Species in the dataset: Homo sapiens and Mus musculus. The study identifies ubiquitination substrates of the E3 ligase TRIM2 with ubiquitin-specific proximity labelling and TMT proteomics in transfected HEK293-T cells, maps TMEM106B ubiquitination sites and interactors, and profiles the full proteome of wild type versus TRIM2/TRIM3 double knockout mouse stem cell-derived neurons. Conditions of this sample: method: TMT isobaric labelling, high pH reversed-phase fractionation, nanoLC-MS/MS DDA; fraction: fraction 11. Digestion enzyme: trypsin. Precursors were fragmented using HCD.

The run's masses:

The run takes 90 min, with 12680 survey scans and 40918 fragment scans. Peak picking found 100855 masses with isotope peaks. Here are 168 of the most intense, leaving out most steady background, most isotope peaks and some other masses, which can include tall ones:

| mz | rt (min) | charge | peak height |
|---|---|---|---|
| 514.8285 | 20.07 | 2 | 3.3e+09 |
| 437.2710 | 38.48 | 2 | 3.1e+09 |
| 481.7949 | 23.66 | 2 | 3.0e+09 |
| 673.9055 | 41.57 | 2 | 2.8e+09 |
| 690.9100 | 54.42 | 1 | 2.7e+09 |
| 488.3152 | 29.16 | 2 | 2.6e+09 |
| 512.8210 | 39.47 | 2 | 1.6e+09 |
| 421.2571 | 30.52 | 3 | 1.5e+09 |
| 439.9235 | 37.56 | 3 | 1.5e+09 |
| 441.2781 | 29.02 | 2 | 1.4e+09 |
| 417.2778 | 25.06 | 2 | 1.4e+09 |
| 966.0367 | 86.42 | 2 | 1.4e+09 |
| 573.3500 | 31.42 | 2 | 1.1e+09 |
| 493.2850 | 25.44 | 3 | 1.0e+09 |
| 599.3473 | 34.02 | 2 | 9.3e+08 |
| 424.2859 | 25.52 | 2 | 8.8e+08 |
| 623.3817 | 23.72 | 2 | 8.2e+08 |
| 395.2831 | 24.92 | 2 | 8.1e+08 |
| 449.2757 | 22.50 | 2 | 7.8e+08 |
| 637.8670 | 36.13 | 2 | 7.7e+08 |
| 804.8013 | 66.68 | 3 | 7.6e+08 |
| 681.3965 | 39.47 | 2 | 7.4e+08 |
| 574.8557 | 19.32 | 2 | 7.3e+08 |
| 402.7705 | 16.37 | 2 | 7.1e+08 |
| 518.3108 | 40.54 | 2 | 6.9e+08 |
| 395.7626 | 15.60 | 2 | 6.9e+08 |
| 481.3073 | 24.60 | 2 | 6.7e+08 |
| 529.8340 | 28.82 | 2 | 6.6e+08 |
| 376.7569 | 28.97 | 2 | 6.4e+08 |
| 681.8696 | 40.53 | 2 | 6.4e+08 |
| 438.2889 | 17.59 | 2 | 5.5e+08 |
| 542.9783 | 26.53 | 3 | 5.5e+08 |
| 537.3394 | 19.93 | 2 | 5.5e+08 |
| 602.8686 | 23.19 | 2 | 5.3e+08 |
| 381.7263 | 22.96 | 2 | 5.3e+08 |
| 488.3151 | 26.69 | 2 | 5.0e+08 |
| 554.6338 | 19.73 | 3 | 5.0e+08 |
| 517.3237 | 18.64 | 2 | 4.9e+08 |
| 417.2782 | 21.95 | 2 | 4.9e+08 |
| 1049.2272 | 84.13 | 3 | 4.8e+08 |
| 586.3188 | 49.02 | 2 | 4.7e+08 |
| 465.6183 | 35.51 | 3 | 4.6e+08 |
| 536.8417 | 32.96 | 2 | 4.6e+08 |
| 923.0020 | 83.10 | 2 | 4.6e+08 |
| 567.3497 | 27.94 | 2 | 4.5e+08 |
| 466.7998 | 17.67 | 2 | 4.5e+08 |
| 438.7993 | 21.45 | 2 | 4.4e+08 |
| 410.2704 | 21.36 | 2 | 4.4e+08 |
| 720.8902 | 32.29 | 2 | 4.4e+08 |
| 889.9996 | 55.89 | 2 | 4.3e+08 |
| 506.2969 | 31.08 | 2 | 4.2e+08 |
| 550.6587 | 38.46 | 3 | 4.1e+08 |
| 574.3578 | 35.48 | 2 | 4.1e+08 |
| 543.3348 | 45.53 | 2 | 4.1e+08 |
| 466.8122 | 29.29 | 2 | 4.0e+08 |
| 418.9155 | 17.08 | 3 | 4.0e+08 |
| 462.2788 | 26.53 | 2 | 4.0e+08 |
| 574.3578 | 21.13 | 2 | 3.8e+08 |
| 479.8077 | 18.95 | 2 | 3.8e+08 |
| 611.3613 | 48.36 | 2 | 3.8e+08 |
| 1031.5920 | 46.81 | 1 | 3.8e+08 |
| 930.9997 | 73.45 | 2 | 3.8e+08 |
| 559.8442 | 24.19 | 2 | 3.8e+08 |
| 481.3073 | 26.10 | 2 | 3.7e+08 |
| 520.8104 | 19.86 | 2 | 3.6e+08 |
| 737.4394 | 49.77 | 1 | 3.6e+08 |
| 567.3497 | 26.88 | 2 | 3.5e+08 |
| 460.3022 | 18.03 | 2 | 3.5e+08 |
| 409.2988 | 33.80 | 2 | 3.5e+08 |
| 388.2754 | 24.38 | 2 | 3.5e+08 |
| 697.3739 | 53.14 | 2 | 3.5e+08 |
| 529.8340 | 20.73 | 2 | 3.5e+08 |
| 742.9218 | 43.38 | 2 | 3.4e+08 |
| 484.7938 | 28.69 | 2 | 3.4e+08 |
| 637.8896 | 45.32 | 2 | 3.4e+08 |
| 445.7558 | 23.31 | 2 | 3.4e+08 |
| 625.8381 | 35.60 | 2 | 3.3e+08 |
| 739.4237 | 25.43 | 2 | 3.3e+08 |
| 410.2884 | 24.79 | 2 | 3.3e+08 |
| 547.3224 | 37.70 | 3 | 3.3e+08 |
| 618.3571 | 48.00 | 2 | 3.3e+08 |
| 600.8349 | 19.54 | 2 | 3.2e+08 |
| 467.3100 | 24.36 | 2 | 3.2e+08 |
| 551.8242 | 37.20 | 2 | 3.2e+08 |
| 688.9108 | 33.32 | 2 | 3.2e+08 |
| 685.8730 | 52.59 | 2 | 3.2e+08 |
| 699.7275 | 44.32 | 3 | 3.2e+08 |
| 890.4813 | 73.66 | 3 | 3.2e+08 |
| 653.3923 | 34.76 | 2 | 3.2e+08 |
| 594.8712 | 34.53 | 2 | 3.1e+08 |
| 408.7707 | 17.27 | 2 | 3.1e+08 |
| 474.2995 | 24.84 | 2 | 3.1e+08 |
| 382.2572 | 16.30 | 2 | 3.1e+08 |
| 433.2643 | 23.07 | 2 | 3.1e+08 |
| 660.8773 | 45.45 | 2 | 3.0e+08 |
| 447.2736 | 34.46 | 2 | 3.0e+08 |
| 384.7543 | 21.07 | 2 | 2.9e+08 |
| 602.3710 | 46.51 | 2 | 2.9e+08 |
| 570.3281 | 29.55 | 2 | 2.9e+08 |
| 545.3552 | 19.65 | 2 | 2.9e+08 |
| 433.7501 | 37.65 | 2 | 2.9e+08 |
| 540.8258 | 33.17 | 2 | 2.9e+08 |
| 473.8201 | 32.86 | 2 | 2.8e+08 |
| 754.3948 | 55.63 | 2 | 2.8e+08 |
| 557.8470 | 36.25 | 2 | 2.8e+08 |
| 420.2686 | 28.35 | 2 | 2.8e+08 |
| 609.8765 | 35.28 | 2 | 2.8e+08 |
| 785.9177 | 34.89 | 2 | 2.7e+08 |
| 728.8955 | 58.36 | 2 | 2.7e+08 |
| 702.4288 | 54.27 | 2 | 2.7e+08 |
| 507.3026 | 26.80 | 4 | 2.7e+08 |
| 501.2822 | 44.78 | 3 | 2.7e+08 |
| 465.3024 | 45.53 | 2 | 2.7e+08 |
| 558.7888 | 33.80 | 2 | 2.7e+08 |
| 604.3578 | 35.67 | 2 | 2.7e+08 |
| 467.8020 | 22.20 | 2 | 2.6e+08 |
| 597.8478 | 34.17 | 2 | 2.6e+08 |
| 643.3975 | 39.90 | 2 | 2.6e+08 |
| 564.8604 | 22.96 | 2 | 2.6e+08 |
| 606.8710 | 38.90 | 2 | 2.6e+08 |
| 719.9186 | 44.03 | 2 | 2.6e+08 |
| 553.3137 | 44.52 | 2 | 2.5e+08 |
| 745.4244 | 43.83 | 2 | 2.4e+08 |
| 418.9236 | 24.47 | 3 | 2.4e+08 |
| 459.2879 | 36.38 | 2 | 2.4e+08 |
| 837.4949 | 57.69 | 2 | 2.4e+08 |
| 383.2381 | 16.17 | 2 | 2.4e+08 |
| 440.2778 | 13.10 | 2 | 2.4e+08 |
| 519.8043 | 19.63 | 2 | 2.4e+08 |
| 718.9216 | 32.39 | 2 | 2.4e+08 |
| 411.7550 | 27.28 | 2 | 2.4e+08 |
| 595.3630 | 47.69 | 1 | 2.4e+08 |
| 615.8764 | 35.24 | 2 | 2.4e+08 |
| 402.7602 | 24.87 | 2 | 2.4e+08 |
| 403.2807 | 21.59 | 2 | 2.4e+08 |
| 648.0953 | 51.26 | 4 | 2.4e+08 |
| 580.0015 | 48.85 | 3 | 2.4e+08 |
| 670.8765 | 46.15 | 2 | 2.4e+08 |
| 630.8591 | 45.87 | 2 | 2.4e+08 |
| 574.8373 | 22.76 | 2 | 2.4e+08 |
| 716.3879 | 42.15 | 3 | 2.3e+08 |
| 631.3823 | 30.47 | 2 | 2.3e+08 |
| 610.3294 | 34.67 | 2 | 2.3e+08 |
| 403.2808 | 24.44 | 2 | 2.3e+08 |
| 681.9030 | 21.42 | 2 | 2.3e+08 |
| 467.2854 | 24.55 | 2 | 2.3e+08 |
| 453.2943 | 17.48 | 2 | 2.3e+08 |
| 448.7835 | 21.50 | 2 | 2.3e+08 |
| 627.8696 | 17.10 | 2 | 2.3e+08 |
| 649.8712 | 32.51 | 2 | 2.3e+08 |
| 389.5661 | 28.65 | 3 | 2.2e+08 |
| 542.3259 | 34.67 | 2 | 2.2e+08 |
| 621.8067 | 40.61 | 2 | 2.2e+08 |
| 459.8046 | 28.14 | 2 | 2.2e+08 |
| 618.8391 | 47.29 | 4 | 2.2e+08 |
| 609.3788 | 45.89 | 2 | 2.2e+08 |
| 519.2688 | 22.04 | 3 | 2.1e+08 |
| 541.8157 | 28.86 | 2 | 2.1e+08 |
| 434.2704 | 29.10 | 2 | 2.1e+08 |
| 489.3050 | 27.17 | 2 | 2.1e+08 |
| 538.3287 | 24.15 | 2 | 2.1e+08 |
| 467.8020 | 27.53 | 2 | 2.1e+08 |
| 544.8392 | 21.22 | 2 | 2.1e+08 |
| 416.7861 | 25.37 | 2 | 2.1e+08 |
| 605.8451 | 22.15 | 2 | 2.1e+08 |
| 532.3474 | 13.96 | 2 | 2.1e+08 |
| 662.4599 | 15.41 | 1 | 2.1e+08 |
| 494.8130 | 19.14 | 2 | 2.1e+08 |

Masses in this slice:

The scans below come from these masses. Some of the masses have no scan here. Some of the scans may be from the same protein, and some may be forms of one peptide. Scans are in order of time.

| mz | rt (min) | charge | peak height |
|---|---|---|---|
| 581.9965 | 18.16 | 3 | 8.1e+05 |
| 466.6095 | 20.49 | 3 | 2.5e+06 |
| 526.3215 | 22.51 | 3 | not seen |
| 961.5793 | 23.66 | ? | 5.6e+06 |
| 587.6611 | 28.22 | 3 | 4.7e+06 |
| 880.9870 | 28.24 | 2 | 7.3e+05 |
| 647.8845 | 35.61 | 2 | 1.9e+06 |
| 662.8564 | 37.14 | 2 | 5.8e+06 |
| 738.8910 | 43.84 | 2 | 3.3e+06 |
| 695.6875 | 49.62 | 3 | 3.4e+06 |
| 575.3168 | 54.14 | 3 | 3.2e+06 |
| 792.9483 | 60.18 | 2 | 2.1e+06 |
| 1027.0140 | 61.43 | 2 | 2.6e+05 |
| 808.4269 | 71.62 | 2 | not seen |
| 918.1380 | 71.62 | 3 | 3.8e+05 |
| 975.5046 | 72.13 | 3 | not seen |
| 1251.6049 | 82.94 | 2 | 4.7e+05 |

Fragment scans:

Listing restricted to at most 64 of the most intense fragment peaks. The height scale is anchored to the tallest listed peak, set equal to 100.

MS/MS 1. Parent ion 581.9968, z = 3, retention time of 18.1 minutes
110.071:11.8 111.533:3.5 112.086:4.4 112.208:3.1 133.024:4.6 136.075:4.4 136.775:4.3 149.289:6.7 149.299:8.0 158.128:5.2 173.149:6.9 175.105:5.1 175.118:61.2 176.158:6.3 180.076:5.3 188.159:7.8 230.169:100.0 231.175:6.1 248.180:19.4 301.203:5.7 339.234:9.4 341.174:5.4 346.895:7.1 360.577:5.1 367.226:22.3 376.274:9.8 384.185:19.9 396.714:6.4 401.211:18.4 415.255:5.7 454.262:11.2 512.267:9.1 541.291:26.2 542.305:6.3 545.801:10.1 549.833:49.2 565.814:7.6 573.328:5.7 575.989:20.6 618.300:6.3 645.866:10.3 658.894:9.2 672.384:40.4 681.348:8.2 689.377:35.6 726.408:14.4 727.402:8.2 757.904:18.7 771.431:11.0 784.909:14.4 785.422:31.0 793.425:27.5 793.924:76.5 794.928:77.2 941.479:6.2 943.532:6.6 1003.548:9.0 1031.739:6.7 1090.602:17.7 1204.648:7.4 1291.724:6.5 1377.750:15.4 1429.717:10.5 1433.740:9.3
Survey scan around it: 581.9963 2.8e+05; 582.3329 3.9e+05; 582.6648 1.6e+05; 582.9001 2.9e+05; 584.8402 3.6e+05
Ion assignments: y(1) = 175.118; y(3) = 401.211; y(5)(2+) = 415.255; y(8) = 1090.602; y(8)(2+) = 545.801; y(10)(2+) = 645.866; y(11) = 1377.750; y(11)(2+) = 689.377; b(1) = 367.226; b(2) = 454.262; b(3) = 541.291; b(9)(2+) = 672.384; b(11)(2+) = 785.422; y(3)-17 = 384.185; a(1) = 339.234; precursor-18(3+) = 575.989; H immonium = 110.071; R-17 immonium = 112.086; whole tag = 230.169; whole tag 13C = 231.175
Candidate: [TMT6plex]-HSSLSSSAK[TMT6plex]PER
Assignment confidence: secure, 99%
Runners-up: n/a
Source protein: Ankyrin-2 (Ank2, Q8C8R3)

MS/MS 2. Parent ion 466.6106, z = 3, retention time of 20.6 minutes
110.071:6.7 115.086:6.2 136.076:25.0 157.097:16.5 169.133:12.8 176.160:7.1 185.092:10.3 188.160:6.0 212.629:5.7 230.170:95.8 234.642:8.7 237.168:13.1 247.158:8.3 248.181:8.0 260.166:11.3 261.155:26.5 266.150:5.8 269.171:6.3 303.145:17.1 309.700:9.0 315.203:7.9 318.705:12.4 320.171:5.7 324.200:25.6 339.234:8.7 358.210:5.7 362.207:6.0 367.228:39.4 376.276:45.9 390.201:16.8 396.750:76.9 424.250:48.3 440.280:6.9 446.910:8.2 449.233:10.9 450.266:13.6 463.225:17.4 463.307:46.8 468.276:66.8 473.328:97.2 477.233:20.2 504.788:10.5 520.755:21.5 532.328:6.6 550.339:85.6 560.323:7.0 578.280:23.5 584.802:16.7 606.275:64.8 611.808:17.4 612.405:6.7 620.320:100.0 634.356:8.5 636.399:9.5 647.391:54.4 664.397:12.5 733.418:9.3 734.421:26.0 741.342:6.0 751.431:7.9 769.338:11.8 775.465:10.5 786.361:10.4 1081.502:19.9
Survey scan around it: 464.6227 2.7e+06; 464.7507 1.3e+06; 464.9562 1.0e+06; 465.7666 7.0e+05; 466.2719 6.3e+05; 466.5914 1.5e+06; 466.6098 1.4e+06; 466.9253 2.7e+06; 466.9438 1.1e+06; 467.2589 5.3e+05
Ion assignments: y(1) = 376.276; y(2) = 463.307; y(3) = 550.339; y(4) = 647.391; y(4)(2+) = 324.200; y(5) = 734.421; b(1) = 367.228; b(2) = 468.276; b(2)(2+) = 234.642; b(4) = 664.397; b(5) = 751.431; y(3)-18 = 532.328; b(2)-18 = 450.266; b(5)-18 = 733.418; a(1) = 339.234; a(2) = 440.280; a(4) = 636.399; H immonium = 110.071; whole tag = 230.170
Candidate: [TMT6plex]-HTPVSPSSK[TMT6plex]
Assignment confidence: secure, 99%
Runners-up: n/a
Source protein: Ankyrin-2 (Ank2, Q8C8R3)

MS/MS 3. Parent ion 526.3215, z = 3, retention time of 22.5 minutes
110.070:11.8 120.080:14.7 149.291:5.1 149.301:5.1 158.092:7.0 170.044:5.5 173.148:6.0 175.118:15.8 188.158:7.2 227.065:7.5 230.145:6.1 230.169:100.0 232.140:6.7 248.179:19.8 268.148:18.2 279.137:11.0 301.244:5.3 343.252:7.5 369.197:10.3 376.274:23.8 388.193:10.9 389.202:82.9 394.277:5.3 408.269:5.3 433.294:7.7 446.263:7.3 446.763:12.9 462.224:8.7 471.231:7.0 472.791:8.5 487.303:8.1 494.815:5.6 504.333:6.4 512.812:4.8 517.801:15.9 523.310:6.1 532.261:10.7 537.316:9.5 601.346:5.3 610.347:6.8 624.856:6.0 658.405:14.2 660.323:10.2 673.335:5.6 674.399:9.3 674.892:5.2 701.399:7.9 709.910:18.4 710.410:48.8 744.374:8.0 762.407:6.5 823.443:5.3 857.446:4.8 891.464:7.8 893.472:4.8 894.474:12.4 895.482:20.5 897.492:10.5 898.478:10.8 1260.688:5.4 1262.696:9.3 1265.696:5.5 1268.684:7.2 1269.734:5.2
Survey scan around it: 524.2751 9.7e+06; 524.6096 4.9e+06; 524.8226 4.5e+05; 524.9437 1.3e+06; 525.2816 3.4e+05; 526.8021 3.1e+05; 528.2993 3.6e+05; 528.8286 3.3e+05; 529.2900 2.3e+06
Ion assignments: y(1) = 376.274; y(2) = 504.333; y(4) = 762.407; y(5) = 891.464; y(6)(2+) = 624.856; b(3)(2+) = 408.269; b(4)(2+) = 472.791; b(5)(2+) = 537.316; b(6)(2+) = 601.346; y(2)-17 = 487.303; a(1) = 301.244; whole tag = 230.169
Candidate: [TMT6plex]-VK[TMT6plex]EEEQK[TMT6plex]
Assignment confidence: probable, 90%
Runners-up: n/a
Source protein: Ankyrin-2 (Ank2, Q8C8R3) (or a close relative)

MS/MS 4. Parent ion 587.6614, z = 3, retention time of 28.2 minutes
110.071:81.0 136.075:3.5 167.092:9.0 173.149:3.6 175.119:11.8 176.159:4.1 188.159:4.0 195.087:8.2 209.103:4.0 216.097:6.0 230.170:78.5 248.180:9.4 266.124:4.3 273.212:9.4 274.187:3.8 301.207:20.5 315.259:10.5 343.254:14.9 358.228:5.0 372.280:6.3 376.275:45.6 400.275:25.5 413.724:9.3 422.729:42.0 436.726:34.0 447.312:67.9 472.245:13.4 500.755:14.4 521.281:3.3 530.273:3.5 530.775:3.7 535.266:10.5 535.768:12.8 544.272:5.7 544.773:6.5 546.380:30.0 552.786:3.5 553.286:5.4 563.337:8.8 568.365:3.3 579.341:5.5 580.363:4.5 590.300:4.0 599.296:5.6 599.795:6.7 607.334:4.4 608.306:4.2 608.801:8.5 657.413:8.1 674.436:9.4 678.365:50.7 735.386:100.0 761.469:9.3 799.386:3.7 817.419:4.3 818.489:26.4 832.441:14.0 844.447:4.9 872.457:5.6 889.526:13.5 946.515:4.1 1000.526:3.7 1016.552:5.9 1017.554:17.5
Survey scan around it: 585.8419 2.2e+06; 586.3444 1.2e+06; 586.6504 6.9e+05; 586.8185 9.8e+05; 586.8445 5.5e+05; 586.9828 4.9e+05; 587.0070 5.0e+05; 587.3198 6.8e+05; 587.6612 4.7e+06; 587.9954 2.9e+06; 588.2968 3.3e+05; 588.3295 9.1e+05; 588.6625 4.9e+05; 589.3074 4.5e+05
Ion assignments: y(1) = 376.275; y(2) = 447.312; y(3) = 546.380; y(4) = 674.436; y(5) = 761.469; y(6) = 818.489; y(7) = 889.526; b(1) = 301.207; b(2) = 400.275; b(3) = 563.337; b(4) = 678.365; b(5) = 735.386; b(6)(2+) = 436.726; b(7)(2+) = 472.245; b(8)(2+) = 500.755; b(9)(2+) = 544.272; b(10)(2+) = 608.306; y(4)-17 = 657.413; b(9)-18(2+) = 535.266; b(10)-18(2+) = 599.296; a(1) = 273.212; a(2) = 372.280; internal GH-28 = 167.092; internal GH = 195.087; internal HA = 209.103; internal SQ = 216.097; internal GHA = 266.124; H immonium = 110.071; Y immonium = 136.075; whole tag = 230.170; b(9)-18(2+) 13C = 535.768; b(9)(2+) 13C = 544.773; b(10)-18(2+) 13C = 599.795
Candidate: [TMT6plex]-AVYDGHAGSQVAK[TMT6plex]
Assignment confidence: secure, 99%
Runners-up: n/a
Source protein: Protein phosphatase 1A (Ppm1a, P49443)

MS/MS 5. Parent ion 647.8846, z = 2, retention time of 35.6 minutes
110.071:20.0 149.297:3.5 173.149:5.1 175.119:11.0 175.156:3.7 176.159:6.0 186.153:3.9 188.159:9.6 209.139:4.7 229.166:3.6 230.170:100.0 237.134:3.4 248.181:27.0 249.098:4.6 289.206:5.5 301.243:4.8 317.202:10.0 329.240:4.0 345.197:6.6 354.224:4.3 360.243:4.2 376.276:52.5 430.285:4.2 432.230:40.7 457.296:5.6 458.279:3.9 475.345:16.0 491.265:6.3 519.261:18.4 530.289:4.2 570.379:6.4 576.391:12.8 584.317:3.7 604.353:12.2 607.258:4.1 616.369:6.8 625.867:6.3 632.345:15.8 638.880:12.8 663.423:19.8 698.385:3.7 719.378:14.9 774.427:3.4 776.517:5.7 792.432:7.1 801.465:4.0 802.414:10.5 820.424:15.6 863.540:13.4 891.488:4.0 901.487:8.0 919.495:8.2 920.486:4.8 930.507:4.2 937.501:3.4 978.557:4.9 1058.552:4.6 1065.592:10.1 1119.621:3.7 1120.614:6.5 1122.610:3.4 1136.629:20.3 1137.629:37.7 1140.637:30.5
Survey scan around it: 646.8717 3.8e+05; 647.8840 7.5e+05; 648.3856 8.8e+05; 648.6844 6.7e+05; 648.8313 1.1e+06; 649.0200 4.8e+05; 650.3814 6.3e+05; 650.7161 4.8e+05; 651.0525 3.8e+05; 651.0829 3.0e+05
Ion assignments: y(1) = 376.276; y(2) = 475.345; y(3) = 576.391; y(4) = 663.423; y(6) = 863.540; b(1) = 317.202; b(2) = 432.230; b(3) = 519.261; b(4) = 632.345; b(5) = 719.378; b(6) = 820.424; b(7) = 919.495; b(6)-18 = 802.414; b(7)-18 = 901.487; a(1) = 289.206; a(3) = 491.265; a(4) = 604.353; a(6) = 792.432; precursor-18(2+) = 638.880; whole tag = 230.170
Candidate: [TMT6plex]-SDSLSTVK[TMT6plex]
Assignment confidence: secure, 99%
Runners-up: n/a
Source protein: Ankyrin-2 (Ank2, Q8C8R3)

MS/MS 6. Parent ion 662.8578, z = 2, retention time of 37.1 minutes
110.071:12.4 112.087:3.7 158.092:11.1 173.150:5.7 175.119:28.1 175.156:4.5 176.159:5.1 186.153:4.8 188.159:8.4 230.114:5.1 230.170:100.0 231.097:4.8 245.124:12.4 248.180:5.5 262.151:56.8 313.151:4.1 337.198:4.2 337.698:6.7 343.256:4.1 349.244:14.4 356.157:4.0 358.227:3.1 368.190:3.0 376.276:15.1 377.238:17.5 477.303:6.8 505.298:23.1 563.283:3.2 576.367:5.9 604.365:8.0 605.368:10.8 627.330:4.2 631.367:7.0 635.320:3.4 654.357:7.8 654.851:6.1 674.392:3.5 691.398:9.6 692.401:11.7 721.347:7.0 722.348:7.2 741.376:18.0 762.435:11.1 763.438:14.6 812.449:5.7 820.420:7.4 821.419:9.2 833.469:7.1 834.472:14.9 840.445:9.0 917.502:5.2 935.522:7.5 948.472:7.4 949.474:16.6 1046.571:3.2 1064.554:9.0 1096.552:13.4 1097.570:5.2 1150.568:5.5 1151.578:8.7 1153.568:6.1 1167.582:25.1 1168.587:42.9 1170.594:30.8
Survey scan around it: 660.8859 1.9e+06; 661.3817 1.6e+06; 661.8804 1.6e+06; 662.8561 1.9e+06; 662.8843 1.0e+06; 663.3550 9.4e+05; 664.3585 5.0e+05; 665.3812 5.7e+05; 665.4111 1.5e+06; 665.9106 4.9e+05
Ion assignments: y(1) = 175.119; y(2) = 262.151; y(5) = 563.283; y(7) = 721.347; y(8) = 820.420; y(9) = 948.472; b(1) = 377.238; b(2) = 505.298; b(3) = 604.365; b(4) = 691.398; b(5) = 762.435; b(6) = 833.469; y(1)-17 = 158.092; y(2)-17 = 245.124; b(7)-17 = 917.502; a(1) = 349.244; a(2) = 477.303; a(3) = 576.367; internal SAA = 230.114; R-17 immonium = 112.087; whole tag = 230.170
Candidate: [TMT6plex]-FQVSAATESR
Assignment confidence: secure, 99%
Runners-up: n/a
Source protein: Ankyrin-2 (Ank2, Q8C8R3)

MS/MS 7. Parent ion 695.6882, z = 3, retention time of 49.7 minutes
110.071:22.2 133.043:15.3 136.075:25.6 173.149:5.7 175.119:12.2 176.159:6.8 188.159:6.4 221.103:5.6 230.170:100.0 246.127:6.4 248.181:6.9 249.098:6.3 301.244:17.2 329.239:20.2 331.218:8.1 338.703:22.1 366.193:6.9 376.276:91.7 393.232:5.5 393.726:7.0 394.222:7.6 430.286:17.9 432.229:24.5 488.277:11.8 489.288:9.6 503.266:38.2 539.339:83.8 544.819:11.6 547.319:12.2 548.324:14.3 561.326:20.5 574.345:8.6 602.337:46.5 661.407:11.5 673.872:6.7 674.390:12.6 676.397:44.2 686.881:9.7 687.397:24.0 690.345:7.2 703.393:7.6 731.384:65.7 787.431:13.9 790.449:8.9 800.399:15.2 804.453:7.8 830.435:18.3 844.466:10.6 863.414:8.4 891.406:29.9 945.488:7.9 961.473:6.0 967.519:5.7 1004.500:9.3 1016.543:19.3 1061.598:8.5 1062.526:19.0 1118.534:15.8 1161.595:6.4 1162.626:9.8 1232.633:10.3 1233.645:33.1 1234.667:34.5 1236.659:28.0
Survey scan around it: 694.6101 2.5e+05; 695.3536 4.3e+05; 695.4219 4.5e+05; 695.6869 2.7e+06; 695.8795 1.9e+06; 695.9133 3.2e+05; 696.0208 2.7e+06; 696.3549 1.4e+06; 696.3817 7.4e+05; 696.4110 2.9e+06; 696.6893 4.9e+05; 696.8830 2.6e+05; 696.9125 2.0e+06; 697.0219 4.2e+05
Ion assignments: y(1) = 376.276; y(2) = 539.339; y(3) = 676.397; y(3)(2+) = 338.703; y(4) = 804.453; y(5) = 967.519; b(2) = 432.229; b(3) = 503.266; b(4) = 602.337; b(5) = 731.384; b(6) = 891.406; b(7) = 1004.500; b(8) = 1118.534; y(4)-17 = 787.431; y(4)-17(2+) = 394.222; a(6) = 863.414; H immonium = 110.071; C(cam) immonium = 133.043; Y immonium = 136.075; whole tag = 230.170
Candidate: [TMT6plex]-SDAVEC[Carbamidomethyl]LNYQHYK[TMT6plex]
Assignment confidence: secure, 99%
Runners-up: n/a
Source protein: Heterogeneous nuclear ribonucleoprotein K (Hnrnpk, P61979)
Likely co-fragmented peptide: [TMT6plex]-TGTLELGDK[TMT6plex] [z=2] - b(3) = 489.288; y(3) = 548.324; y(4) = 661.407; y(5) = 790.449; b(8) = 1016.543; y(8) = 1061.598

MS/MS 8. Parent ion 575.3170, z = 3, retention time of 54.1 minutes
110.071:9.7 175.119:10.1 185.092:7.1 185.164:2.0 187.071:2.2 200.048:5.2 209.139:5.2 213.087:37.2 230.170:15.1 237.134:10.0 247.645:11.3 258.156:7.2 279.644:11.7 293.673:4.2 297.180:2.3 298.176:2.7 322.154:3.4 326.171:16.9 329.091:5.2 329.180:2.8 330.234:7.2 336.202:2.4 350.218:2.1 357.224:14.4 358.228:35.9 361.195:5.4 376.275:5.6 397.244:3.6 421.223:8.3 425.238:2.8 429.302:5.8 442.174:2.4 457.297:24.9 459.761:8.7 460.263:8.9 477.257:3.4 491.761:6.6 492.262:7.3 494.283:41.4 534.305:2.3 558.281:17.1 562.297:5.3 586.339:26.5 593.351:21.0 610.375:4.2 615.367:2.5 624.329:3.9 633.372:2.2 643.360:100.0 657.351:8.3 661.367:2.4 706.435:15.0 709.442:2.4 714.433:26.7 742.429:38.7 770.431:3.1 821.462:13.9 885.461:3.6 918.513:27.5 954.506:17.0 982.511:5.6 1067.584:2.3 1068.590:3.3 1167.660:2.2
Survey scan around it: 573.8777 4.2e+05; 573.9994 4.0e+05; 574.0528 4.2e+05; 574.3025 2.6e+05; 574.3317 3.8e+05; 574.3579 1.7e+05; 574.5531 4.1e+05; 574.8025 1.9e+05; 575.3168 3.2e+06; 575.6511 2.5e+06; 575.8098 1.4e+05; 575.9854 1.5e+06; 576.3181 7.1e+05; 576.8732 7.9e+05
Ion assignments: y(1) = 175.119; y(2) = 322.154; y(3) = 421.223; y(4) = 558.281; y(4)(2+) = 279.644; y(5) = 657.351; y(5)(2+) = 329.180; y(6) = 770.431; y(7) = 885.461; y(8) = 982.511; y(8)(2+) = 491.761; b(1) = 358.228; b(2) = 457.297; b(3) = 586.339; b(4) = 643.360; b(5) = 742.429; b(7) = 954.506; b(8) = 1067.584; y(2)-64 = 258.156; y(3)-64 = 357.224; y(4)-64 = 494.283; y(4)-64(2+) = 247.645; y(5)-64 = 593.351; y(5)-64(2+) = 297.180; y(6)-64 = 706.435; y(7)-64 = 821.462; y(8)-64 = 918.513; y(8)-64(2+) = 459.761; a(1) = 330.234; a(2) = 429.302; a(4) = 615.367; a(5) = 714.433; internal PD-28 = 185.092; internal EG = 187.071; internal VH-28 = 209.139; internal PD = 213.087; internal VH = 237.134; internal PDL = 326.171; internal VHV = 336.202; internal LVH = 350.218; internal VPDL = 425.238; internal PDLVH = 562.297; internal PDLVHV = 661.367; H immonium = 110.071; whole tag = 230.170; y(8)-64(2+) 13C = 460.263; y(8)(2+) 13C = 492.262
Candidate: [TMT6plex]-QVEGVPDLVHVM[Oxidation]R
Assignment confidence: secure, 99%
Runners-up: n/a
Source protein: Protein phosphatase 1A (Ppm1a, P49443)

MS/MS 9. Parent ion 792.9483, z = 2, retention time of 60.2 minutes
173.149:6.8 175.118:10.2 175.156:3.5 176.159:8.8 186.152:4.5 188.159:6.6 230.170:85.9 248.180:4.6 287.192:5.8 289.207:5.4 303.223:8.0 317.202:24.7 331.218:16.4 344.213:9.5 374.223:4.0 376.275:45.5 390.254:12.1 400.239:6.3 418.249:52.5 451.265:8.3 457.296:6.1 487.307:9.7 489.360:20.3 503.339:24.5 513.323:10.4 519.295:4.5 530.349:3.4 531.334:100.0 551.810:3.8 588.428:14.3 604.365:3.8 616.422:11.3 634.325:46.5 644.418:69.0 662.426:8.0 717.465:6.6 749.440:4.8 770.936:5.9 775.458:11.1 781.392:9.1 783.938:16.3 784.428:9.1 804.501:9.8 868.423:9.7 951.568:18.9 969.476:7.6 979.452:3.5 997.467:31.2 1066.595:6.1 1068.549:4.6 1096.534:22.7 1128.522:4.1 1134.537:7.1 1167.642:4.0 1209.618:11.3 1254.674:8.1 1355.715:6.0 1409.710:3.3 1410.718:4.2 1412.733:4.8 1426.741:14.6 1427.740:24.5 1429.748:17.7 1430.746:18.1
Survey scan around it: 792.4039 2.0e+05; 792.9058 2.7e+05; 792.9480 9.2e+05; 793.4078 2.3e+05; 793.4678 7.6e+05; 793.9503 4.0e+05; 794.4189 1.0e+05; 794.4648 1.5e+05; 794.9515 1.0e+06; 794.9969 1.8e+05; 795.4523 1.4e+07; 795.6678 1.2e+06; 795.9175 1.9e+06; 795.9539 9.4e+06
Ion assignments: y(1) = 376.275; y(2) = 489.360; y(3) = 588.428; y(4) = 717.465; y(5) = 804.501; y(6) = 951.568; y(7) = 1066.595; y(8) = 1167.642; y(9) = 1254.674; b(1) = 331.218; b(2) = 418.249; b(3) = 519.295; b(4) = 634.325; b(5) = 781.392; b(6) = 868.423; b(7) = 997.467; b(8) = 1096.534; b(9) = 1209.618; b(2)-18 = 400.239; b(7)-18 = 979.452; a(1) = 303.223; a(2) = 390.254; a(7) = 969.476; precursor-18(2+) = 783.938; precursor-17(2+) = 784.428; whole tag = 230.170
Candidate: [TMT6plex]-TSTDFSEVIK[TMT6plex]
Assignment confidence: secure, 99%
Runners-up: n/a
Source protein: Ankyrin-2 (Ank2, Q8C8R3)

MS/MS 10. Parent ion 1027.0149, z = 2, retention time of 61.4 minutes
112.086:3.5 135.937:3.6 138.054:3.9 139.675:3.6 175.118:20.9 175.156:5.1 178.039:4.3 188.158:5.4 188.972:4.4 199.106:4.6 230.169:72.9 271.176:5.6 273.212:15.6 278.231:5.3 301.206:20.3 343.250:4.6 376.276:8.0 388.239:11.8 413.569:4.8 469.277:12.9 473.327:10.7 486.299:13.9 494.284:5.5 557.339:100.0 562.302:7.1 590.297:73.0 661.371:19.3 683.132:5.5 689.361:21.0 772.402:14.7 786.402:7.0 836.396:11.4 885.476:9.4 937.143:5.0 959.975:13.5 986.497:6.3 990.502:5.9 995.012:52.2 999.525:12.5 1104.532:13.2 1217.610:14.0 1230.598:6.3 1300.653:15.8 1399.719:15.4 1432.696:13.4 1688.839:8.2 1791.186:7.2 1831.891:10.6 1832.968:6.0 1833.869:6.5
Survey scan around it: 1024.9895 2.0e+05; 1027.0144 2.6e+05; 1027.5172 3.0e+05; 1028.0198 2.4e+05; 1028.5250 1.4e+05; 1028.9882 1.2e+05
Ion assignments: y(1) = 175.118; y(4) = 486.299; y(5) = 557.339; y(8) = 786.402; y(10) = 990.502; y(11) = 1104.532; y(12) = 1217.610; b(1) = 301.206; b(2) = 388.239; b(4) = 590.297; b(5) = 689.361; b(6) = 836.396; y(2)-17 = 271.176; y(4)-17 = 469.277; y(13)-64 = 1300.653; y(14)-64 = 1399.719; b(6)-64 = 772.402; b(8)-64 = 999.525; a(1) = 273.212; a(4) = 562.302; a(5) = 661.371; precursor-64(2+) = 995.012; internal PT = 199.106; R-17 immonium = 112.086; whole tag = 230.169
Candidate: [TMT6plex]-ASSDVM[Oxidation]LNGFGGDAPTLR
Assignment confidence: secure, 99%
Runners-up: n/a
Source protein: Ankyrin-2 (Ank2, Q8C8R3)

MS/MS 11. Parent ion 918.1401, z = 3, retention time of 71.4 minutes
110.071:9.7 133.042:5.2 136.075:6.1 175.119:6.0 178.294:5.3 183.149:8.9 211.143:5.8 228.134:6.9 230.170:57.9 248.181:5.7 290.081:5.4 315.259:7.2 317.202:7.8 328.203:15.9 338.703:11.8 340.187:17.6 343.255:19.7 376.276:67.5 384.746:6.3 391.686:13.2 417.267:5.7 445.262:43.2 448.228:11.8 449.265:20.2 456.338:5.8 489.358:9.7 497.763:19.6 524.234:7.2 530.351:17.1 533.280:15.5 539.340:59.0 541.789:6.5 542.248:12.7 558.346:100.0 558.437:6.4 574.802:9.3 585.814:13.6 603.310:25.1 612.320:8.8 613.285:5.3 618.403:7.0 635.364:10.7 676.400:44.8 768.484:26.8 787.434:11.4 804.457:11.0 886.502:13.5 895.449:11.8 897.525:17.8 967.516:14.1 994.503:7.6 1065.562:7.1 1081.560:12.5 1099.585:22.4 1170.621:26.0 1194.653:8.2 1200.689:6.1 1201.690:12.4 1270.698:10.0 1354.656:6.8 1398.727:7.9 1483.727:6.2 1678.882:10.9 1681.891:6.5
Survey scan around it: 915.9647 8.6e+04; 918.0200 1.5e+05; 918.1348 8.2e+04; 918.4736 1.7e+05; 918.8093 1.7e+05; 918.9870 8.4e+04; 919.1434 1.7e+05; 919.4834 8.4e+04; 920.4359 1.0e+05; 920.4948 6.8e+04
Relative to scan 7, this peptide measures about 667.36 Da heavier. Shared peaks include that scan's y(1), y(2), y(3), y(3)(2+), y(4) and y(5). Shifted by that mass: scan 7's b(2) to 1099.585 (b(8) here), b(3) to 1170.621 (b(9) here), b(5) to 1398.727 (b(11) here).
Ion assignments: y(1) = 376.276; y(2) = 539.340; y(3) = 676.400; y(3)(2+) = 338.703; y(4) = 804.457; y(5) = 967.516; y(6) = 1081.560; y(7) = 1194.653; y(9) = 1483.727; b(1) = 317.202; b(2) = 445.262; b(3) = 558.346; b(5) = 768.484; b(6) = 897.525; b(8) = 1099.585; b(9) = 1170.621; b(11) = 1398.727; y(4)-17 = 787.434; a(2) = 417.267; a(3) = 530.351; internal LP-28 = 183.149; internal LP = 211.143; internal LN = 228.134; internal EC[Carbamidomethyl] = 290.081; internal PLE = 340.187; internal PLESD = 542.248; internal PLESDA = 613.285; H immonium = 110.071; C(cam) immonium = 133.042; Y immonium = 136.075; whole tag = 230.170
Candidate: [TMT6plex]-SQLPLESDAVEC[Carbamidomethyl]LNYQHYK[TMT6plex]
Assignment confidence: secure, 99%
Runners-up: n/a
Source protein: Heterogeneous nuclear ribonucleoprotein K (Hnrnpk, P61979)

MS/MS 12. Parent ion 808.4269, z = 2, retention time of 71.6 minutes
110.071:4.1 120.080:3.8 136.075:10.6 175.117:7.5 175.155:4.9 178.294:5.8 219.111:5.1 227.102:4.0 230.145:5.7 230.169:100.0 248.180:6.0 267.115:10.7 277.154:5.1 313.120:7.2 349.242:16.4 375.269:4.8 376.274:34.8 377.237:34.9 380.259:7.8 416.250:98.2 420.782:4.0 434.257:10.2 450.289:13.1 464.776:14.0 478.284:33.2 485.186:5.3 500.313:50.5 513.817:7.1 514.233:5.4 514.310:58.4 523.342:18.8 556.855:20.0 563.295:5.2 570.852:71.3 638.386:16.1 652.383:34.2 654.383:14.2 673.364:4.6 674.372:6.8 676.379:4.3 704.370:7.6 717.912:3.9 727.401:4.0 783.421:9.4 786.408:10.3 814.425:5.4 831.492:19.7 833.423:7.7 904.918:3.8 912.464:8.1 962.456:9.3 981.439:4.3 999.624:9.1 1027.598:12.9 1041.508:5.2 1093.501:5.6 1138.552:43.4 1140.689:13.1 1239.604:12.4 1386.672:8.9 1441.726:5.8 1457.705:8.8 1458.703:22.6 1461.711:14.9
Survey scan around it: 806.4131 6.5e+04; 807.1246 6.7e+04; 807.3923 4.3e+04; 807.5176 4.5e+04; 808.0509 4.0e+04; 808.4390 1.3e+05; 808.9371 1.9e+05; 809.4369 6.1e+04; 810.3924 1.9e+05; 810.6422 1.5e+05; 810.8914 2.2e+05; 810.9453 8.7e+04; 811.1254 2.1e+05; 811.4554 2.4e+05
Ion assignments: y(1) = 376.274; y(2) = 523.342; y(3) = 654.383; y(4) = 783.421; y(5) = 912.464; y(6) = 1041.508; y(7) = 1138.552; y(8) = 1239.604; b(1) = 377.237; b(2) = 478.284; b(4) = 704.370; b(5) = 833.423; b(6) = 962.456; b(7) = 1093.501; a(1) = 349.242; a(2) = 450.289; a(4) = 676.379; internal PEEE = 485.186; F immonium = 120.080; whole tag = 230.169
Candidate: [TMT6plex]-FTPEEEMFK[TMT6plex]
Assignment confidence: secure, 99%
Runners-up: n/a
Source protein: Ankyrin-2 (Ank2, Q8C8R3)

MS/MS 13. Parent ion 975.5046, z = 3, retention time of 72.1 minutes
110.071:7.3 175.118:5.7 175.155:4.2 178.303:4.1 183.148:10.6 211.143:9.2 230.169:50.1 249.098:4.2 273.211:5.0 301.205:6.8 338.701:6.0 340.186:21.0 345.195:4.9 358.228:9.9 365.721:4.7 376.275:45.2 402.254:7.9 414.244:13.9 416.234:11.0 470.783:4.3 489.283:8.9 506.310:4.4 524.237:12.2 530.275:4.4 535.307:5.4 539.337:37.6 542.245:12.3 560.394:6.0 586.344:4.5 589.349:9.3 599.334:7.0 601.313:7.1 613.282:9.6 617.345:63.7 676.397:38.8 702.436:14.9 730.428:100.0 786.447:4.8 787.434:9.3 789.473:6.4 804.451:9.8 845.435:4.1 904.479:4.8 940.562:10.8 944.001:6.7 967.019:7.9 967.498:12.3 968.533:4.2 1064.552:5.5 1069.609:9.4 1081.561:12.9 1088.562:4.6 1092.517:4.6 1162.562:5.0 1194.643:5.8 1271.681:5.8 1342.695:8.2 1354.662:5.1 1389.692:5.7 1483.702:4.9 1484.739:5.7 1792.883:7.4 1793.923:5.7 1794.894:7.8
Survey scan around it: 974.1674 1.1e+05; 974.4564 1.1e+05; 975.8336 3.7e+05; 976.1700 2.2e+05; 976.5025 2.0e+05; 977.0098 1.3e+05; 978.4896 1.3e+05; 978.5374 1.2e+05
Compared with scan 11, the neutral mass is about 172.09 Da heavier. Recurring here: scan 11's y(1), y(2), y(3), y(3)(2+), y(4), y(6), y(7) and y(9). Shifted by that mass: that scan's b(1) to 489.283 (b(3) here), b(2) to 617.345 (b(4) here), b(3) to 730.428 (b(5) here), b(5) to 940.562 (b(7) here), b(6) to 1069.609 (b(8) here).
Ion assignments: y(1) = 376.275; y(2) = 539.337; y(3) = 676.397; y(3)(2+) = 338.701; y(4) = 804.451; y(6) = 1081.561; y(7) = 1194.643; y(8) = 1354.662; y(9) = 1483.702; b(1) = 301.205; b(2) = 402.254; b(3) = 489.283; b(4) = 617.345; b(5) = 730.428; b(7) = 940.562; b(8) = 1069.609; b(11) = 1342.695; y(4)-18 = 786.447; y(4)-17 = 787.434; b(4)-18 = 599.334; a(1) = 273.211; a(4) = 589.349; a(5) = 702.436; internal LP-28 = 183.148; internal LP = 211.143; internal PLE = 340.186; internal PLESD = 542.245; internal PLESDA = 613.282; H immonium = 110.071; whole tag = 230.169
Candidate: [TMT6plex]-ATSQLPLESDAVEC[Carbamidomethyl]LNYQHYK[TMT6plex]
Assignment confidence: secure, 99%
Runners-up: n/a
Source protein: Heterogeneous nuclear ribonucleoprotein K (Hnrnpk, P61979)

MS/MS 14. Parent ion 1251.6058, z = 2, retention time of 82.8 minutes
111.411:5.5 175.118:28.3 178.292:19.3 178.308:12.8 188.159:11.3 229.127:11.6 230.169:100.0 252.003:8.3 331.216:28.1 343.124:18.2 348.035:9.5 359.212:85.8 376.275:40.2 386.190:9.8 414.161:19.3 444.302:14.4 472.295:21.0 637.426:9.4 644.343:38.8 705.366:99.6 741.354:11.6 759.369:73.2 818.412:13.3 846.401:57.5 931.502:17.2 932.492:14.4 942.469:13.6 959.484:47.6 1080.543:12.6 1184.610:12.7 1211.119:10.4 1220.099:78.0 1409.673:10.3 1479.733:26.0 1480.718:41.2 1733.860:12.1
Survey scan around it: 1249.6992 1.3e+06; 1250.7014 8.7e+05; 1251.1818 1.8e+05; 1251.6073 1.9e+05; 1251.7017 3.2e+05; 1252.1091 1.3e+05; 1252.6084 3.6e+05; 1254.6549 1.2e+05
Ion assignments: y(1) = 175.118; b(1) = 359.212; b(2) = 472.295; b(4) = 644.343; b(5) = 759.369; b(6) = 846.401; b(7) = 959.484; y(6)-64 = 705.366; y(9)-64 = 1080.543; b(5)-18 = 741.354; a(1) = 331.216; a(2) = 444.302; whole tag = 230.169
Candidate: [TMT6plex]-ELGDDSLPSSQFLDGM[Oxidation]NYLR
Assignment confidence: probable, 90%
Runners-up: n/a
Source protein: Ankyrin-2 (Ank2, Q8C8R3)

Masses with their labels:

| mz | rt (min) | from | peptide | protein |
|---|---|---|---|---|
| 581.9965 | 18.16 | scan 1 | [TMT6plex]-HSSLSSSAK[TMT6plex]PER | Ank2 |
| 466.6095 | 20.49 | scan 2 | [TMT6plex]-HTPVSPSSK[TMT6plex] | Ank2 |
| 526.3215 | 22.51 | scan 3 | [TMT6plex]-VK[TMT6plex]EEEQK[TMT6plex] | Ank2 (or a close relative) |
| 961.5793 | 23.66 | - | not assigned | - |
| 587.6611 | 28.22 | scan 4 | [TMT6plex]-AVYDGHAGSQVAK[TMT6plex] | Ppm1a |
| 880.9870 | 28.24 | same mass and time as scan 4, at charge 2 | [TMT6plex]-AVYDGHAGSQVAK[TMT6plex] | Ppm1a |
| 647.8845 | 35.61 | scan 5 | [TMT6plex]-SDSLSTVK[TMT6plex] | Ank2 |
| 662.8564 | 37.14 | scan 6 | [TMT6plex]-FQVSAATESR | Ank2 |
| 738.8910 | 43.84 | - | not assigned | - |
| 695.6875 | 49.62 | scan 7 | [TMT6plex]-SDAVEC[Carbamidomethyl]LNYQHYK[TMT6plex] | Hnrnpk |
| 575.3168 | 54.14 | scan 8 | [TMT6plex]-QVEGVPDLVHVM[Oxidation]R | Ppm1a |
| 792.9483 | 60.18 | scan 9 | [TMT6plex]-TSTDFSEVIK[TMT6plex] | Ank2 |
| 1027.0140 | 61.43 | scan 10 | [TMT6plex]-ASSDVM[Oxidation]LNGFGGDAPTLR | Ank2 |
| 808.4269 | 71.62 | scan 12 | [TMT6plex]-FTPEEEMFK[TMT6plex] | Ank2 |
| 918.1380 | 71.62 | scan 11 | [TMT6plex]-SQLPLESDAVEC[Carbamidomethyl]LNYQHYK[TMT6plex] | Hnrnpk |
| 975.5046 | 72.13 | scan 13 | [TMT6plex]-ATSQLPLESDAVEC[Carbamidomethyl]LNYQHYK[TMT6plex] | Hnrnpk |
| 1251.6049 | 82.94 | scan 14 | [TMT6plex]-ELGDDSLPSSQFLDGM[Oxidation]NYLR | Ank2 |

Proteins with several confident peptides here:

- Scans 1, 2, 3, 5, 6, 9, 10, 12 and 14: 9 peptides of Ankyrin-2 (Ank2, Q8C8R3). These scans cover residues 869-888, 1209-1226, 1791-1811, 2021-2030, 2095-2104, 2541-2549, 3016-3022 and 3188-3195 of its 3898 residues. 1 of the peptides could also come from a close relative.
- Scans 4 and 8: 2 peptides of Protein phosphatase 1A (Ppm1a, P49443). These scans cover residues 57-69 and 323-335 of its 382 residues.
- Scans 7, 11 and 13: 3 peptides of Heterogeneous nuclear ribonucleoprotein K (Hnrnpk, P61979). These scans cover residues 119-139 of its 463 residues.